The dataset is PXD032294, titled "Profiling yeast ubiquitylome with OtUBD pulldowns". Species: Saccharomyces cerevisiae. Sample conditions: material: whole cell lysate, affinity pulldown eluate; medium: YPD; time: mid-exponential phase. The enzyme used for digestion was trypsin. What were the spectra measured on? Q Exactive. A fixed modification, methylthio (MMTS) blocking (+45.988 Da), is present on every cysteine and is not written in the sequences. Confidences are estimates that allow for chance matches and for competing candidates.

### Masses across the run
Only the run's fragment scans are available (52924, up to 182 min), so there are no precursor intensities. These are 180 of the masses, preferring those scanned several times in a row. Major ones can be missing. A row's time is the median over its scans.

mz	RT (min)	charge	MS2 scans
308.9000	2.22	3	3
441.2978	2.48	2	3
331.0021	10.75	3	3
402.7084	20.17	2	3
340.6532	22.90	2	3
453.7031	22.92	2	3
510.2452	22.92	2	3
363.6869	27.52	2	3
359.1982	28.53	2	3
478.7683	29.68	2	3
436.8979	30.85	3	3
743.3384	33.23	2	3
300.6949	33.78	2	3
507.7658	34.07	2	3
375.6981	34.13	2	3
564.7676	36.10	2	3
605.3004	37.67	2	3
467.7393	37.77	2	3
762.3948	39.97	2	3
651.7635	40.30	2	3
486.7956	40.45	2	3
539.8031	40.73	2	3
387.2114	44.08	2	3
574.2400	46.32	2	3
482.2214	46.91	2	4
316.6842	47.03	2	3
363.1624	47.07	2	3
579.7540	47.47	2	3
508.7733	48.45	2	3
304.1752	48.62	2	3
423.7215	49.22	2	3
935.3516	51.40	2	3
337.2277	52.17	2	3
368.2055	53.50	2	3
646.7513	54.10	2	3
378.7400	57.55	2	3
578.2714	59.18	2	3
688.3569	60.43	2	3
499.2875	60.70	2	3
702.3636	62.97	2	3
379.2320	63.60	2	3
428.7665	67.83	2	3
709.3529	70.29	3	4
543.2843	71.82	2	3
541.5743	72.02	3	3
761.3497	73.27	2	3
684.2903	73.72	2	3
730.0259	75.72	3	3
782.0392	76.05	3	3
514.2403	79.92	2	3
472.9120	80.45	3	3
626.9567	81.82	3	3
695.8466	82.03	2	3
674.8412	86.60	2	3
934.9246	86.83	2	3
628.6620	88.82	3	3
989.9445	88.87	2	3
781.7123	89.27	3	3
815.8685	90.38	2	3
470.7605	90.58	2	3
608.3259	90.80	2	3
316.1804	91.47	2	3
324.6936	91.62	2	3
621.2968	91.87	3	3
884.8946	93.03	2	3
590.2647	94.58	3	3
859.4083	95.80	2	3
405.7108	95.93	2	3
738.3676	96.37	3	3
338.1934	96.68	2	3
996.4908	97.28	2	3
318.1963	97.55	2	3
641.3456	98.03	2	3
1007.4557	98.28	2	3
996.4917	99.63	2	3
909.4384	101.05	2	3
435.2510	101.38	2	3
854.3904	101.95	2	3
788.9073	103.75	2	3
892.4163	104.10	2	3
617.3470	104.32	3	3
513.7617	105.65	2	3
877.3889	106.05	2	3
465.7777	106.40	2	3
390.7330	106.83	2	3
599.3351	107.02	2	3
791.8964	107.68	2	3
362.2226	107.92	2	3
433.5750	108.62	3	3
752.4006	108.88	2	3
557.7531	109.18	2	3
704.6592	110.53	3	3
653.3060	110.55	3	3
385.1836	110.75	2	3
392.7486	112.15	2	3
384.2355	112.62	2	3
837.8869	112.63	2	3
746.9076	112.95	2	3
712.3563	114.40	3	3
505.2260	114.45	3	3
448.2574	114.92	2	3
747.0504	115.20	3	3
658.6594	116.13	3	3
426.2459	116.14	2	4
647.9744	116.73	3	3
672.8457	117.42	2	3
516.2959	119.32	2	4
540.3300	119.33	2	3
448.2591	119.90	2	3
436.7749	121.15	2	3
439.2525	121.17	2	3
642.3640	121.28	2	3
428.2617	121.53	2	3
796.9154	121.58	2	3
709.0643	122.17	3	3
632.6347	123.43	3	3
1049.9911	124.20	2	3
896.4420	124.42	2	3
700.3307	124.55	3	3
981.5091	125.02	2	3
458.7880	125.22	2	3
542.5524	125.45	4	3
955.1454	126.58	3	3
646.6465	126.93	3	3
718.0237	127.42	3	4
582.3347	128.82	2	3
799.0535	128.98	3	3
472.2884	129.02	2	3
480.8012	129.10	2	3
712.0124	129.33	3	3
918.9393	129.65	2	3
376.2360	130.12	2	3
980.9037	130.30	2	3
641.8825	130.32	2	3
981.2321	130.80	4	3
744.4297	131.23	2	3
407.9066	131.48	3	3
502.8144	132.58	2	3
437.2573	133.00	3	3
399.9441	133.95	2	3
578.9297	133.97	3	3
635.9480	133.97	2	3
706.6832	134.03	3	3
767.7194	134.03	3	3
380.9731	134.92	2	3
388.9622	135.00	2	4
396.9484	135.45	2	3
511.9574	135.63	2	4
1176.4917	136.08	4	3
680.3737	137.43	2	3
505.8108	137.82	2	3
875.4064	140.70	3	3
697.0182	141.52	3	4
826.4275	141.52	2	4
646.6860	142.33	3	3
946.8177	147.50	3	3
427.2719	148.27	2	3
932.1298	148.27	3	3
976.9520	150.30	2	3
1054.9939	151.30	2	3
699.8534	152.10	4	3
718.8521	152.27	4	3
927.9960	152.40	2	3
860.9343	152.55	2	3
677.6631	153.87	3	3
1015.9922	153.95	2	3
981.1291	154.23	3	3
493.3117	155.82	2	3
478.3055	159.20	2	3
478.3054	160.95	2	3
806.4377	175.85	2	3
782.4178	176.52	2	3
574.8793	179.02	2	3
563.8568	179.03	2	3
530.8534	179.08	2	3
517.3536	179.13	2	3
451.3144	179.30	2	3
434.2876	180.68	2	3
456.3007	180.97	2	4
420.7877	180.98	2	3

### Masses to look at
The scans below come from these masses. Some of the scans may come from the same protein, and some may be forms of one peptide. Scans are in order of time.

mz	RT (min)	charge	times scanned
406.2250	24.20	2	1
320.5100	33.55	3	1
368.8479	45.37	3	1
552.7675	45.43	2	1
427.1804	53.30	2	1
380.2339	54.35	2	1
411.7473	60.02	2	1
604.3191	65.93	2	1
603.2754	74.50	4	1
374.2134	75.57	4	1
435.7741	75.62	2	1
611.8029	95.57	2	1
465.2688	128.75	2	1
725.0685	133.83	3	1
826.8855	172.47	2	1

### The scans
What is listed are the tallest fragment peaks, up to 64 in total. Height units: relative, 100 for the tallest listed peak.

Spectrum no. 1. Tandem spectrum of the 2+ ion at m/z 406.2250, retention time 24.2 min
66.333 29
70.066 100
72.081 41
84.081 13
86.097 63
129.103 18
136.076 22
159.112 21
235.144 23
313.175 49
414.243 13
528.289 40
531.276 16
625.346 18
Fragment assignments:
- immonium P, 70.066
- immonium V, 72.081
- a2, 159.112
- y6 2+, 313.175
- y4, 414.243
- y5, 528.289
- y6, 625.346
Plausible peptides:
#1 VSPNAAPR, 0.90
Source protein: Nucleoporin NUP60 (NUP60, P39705)

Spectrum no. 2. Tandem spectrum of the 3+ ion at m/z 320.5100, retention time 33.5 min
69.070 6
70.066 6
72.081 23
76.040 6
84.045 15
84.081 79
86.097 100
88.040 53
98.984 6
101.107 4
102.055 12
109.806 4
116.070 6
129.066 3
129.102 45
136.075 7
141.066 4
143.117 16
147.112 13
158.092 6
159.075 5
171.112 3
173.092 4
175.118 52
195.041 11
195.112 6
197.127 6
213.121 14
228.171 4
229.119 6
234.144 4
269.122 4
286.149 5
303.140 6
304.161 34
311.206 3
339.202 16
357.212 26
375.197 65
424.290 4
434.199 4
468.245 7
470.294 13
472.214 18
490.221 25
Fragment assignments:
- immonium V, 72.081
- immonium E-H2O, 84.045
- immonium K-NH3, 84.081
- immonium L/I, 86.097
- immonium D, 88.040
- a1, 101.107
- immonium E, 102.055
- y1-NH3, 158.092
- y1, 175.118
- b2, 228.171
- internal-VE, 229.119
- y2-H2O, 286.149
- y2, 304.161
- b3-H2O, 339.202
- b3, 357.212
- y3, 375.197
- b4, 470.294
- y4-H2O, 472.214
- y4, 490.221
Plausible peptides:
#1 KVELDAER, 0.99
Source protein: Suppressor protein STM1 (STM1, P39015)

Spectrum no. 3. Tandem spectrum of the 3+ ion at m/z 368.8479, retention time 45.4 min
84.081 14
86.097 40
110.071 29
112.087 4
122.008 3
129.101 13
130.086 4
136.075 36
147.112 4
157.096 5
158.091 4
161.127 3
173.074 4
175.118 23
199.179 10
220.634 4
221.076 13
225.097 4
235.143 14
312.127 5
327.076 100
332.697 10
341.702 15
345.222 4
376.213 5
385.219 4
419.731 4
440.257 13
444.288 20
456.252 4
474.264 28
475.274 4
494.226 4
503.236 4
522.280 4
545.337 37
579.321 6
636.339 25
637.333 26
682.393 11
Fragment assignments:
- immonium L/I, 86.097
- immonium H, 110.071
- immonium R-NH3, 112.087
- y1-NH3, 158.091
- y1, 175.118
- a2, 221.076
- internal-SSH, 312.127
- y6-H2O 2+, 332.697
- y6 2+, 341.702
- y7-H2O 2+, 376.213
- y7 2+, 385.219
- y8-H2O 2+, 419.731
- y4, 444.288
- y9-H2O 2+, 494.226
- y9 2+, 503.236
- y5, 545.337
- y6, 682.393
Plausible peptides:
#1 VCSSHTGLVR, 0.99
Source protein: Small ribosomal subunit protein uS14B (RPS29B, P41058)

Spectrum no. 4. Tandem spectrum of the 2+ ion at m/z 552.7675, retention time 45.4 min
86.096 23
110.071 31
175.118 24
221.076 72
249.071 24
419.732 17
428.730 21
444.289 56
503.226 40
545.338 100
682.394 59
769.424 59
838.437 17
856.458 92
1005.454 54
Same neutral mass as scan 3, in a different charge state and at about the same time. The peaks in common include scan 3's y1, y4, y5, y6 and y9 2+.
Fragment assignments:
- immonium L/I, 86.096
- immonium H, 110.071
- y1, 175.118
- a2, 221.076
- b2, 249.071
- y8-H2O 2+, 419.732
- y8 2+, 428.730
- y4, 444.289
- y9 2+, 503.226
- y5, 545.338
- y6, 682.394
- y7, 769.424
- y8-H2O, 838.437
- y8, 856.458
- y9, 1005.454
Plausible peptides:
#1 VCSSHTGLVR, 0.99
Source protein: Small ribosomal subunit protein uS14B (RPS29B, P41058)

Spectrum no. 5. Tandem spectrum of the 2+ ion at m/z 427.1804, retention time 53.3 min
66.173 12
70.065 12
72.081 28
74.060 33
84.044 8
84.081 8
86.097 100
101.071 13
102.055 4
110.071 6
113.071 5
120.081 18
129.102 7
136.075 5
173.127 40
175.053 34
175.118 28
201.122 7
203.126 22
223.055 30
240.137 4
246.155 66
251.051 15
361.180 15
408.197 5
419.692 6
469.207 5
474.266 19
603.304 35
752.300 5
Fragment assignments:
- a1, 74.060
- immonium E-H2O, 84.044
- immonium L/I, 86.097
- immonium E, 102.055
- y1, 175.118
- a2, 223.055
- y2, 246.155
- b2, 251.051
- y3, 361.180
- y4, 474.266
- y5, 603.304
- y6, 752.300
Plausible peptides:
#1 TCEIDAR, 0.99
Source protein: Mitochondrial intermembrane space cysteine motif-containing protein MIX17 (MIX17, Q03667)

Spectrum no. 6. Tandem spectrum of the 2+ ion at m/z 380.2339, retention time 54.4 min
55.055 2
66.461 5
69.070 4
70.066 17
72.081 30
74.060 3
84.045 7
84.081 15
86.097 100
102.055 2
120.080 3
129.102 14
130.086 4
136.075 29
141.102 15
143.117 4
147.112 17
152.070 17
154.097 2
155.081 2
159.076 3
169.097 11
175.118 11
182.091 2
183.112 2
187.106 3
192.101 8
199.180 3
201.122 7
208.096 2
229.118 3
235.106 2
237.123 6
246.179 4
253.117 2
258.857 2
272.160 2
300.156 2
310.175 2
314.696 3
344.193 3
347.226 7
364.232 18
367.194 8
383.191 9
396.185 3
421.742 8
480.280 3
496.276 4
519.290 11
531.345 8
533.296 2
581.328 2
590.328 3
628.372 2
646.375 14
Fragment assignments:
- immonium V, 72.081
- immonium T, 74.060
- immonium K-NH3, 84.081
- immonium L/I, 86.097
- y1-H2O, 129.102
- y1-NH3, 130.086
- y1, 147.112
- a2, 201.122
- b2, 229.118
- y2, 246.179
- a3, 272.160
- b3, 300.156
- y3, 347.226
- b5-H2O, 496.276
- y5, 531.345
- y6-H2O, 628.372
- y6, 646.375
Plausible peptides:
#1 IDAITVK, 0.99
Source protein: Cytochrome b-c1 complex subunit 1, mitochondrial (COR1, P07256)

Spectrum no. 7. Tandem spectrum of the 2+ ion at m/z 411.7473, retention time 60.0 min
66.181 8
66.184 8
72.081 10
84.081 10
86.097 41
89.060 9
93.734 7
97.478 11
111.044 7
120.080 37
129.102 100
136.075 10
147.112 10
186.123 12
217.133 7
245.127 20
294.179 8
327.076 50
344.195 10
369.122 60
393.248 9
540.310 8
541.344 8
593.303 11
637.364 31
Fragment assignments:
- immonium V, 72.081
- immonium K-NH3, 84.081
- immonium F, 120.080
- y1-H2O, 129.102
- y1, 147.112
- b2, 186.123
- y2, 294.179
- internal-PFV, 344.195
- y3, 393.248
- y4, 540.310
- y5, 637.364
Plausible peptides:
#1 GKPFVFK, 0.99
Source protein: FK506-binding protein 4 (FPR4, Q06205)

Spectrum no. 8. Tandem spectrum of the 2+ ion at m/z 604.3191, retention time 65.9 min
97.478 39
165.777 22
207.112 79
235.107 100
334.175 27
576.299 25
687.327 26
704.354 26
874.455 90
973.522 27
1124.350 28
Fragment assignments:
- a2, 207.112
- b2, 235.107
- b3, 334.175
- y6, 576.299
- y7-NH3, 687.327
- y7, 704.354
- y9, 874.455
- y10, 973.522
Plausible peptides:
#1 SFVAVQGSEVGK, 0.90
Source protein: Myosin tail region-interacting protein MTI1 (BBC1, P47068)

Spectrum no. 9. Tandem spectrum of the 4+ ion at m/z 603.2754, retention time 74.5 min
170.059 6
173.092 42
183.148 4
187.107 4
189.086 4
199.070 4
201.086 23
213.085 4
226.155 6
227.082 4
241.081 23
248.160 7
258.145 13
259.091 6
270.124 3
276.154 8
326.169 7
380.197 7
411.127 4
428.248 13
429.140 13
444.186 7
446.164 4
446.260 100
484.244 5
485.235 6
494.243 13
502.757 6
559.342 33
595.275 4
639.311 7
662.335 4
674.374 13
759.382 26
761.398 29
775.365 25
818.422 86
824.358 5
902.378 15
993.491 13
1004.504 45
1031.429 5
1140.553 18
Fragment assignments: no assignments
Plausible peptides: none found

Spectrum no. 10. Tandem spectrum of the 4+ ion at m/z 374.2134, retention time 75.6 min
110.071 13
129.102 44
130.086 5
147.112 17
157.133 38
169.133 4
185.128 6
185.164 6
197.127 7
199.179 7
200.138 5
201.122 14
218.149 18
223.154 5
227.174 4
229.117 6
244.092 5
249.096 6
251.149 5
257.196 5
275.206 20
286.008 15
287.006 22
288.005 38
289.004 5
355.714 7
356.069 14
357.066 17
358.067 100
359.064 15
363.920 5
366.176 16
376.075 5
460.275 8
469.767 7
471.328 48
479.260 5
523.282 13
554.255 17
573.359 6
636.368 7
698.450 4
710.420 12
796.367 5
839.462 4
Fragment assignments:
- immonium H, 110.071
- y1-H2O, 129.102
- y1-NH3, 130.086
- y1, 147.112
- y2-H2O, 257.196
- y2, 275.206
- y4, 471.328
- b5, 554.255
- y6, 698.450
- b7, 796.367
Plausible peptides:
#1 STHLDLENIPVKK, 0.90
Source protein: Myosin tail region-interacting protein MTI1 (BBC1, P47068)

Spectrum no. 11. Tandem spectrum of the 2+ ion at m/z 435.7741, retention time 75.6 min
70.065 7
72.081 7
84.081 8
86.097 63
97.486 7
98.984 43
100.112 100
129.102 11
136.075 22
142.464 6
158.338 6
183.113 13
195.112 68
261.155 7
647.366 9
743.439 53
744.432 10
Fragment assignments: no assignments
Plausible peptides: unidentified

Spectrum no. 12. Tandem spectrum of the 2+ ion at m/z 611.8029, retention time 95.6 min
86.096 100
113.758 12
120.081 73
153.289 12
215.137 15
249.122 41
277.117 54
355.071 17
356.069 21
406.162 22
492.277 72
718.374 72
Fragment assignments:
- immonium F, 120.081
- a2, 249.122
- b2, 277.117
- b3, 406.162
- y4, 492.277
- y6, 718.374
Plausible peptides:
#1 FEEVPEPFTK, 0.90
Source protein: Bifunctional purine biosynthesis protein ADE16 (ADE16, P54113)

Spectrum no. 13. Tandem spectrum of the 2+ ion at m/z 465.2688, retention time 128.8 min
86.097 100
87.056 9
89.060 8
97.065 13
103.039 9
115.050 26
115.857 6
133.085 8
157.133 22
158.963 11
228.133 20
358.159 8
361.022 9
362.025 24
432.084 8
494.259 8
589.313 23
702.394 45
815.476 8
Fragment assignments: no assignments
Plausible peptides: unassigned

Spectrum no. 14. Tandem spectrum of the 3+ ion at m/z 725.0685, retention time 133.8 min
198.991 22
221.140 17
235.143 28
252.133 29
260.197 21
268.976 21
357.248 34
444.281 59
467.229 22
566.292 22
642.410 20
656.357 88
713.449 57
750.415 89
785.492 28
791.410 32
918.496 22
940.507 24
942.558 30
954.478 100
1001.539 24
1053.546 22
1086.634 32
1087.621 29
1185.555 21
Fragment assignments:
- y2, 260.197
- y3, 357.248
- y4, 444.281
- y6, 642.410
- y7, 713.449
- b9, 940.507
- y10, 942.558
Plausible peptides:
#1 AKQGELLEAFGSGTAAVVSPIK, 0.90
Source protein: Branched-chain-amino-acid aminotransferase, mitochondrial (BAT1, P38891)

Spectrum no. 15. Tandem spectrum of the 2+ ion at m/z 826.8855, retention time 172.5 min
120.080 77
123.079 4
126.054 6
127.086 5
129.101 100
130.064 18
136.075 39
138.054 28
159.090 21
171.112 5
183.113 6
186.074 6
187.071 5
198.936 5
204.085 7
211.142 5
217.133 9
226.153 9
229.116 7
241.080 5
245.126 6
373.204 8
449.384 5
Fragment assignments: no assignments
Plausible peptides: unknown

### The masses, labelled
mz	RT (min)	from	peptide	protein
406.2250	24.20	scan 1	VSPNAAPR	NUP60
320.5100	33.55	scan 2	KVELDAER	STM1
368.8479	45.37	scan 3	VCSSHTGLVR	RPS29B
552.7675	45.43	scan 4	VCSSHTGLVR	RPS29B
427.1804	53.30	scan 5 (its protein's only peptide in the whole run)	TCEIDAR	MIX17 (rests on one peptide)
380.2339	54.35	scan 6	IDAITVK	COR1
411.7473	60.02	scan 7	GKPFVFK	FPR4
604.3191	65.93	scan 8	SFVAVQGSEVGK	BBC1
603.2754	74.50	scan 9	no label	-
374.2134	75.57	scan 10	STHLDLENIPVKK	BBC1
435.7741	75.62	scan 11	no label	-
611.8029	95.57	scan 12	FEEVPEPFTK	ADE16
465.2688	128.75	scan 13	no label	-
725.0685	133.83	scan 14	AKQGELLEAFGSGTAAVVSPIK	BAT1
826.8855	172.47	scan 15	no label	-

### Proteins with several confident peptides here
- Scans 8 and 10: 2 peptides of Myosin tail region-interacting protein MTI1 (BBC1, P47068). These scans cover residues 62-73 and 181-193 of its 1157 residues.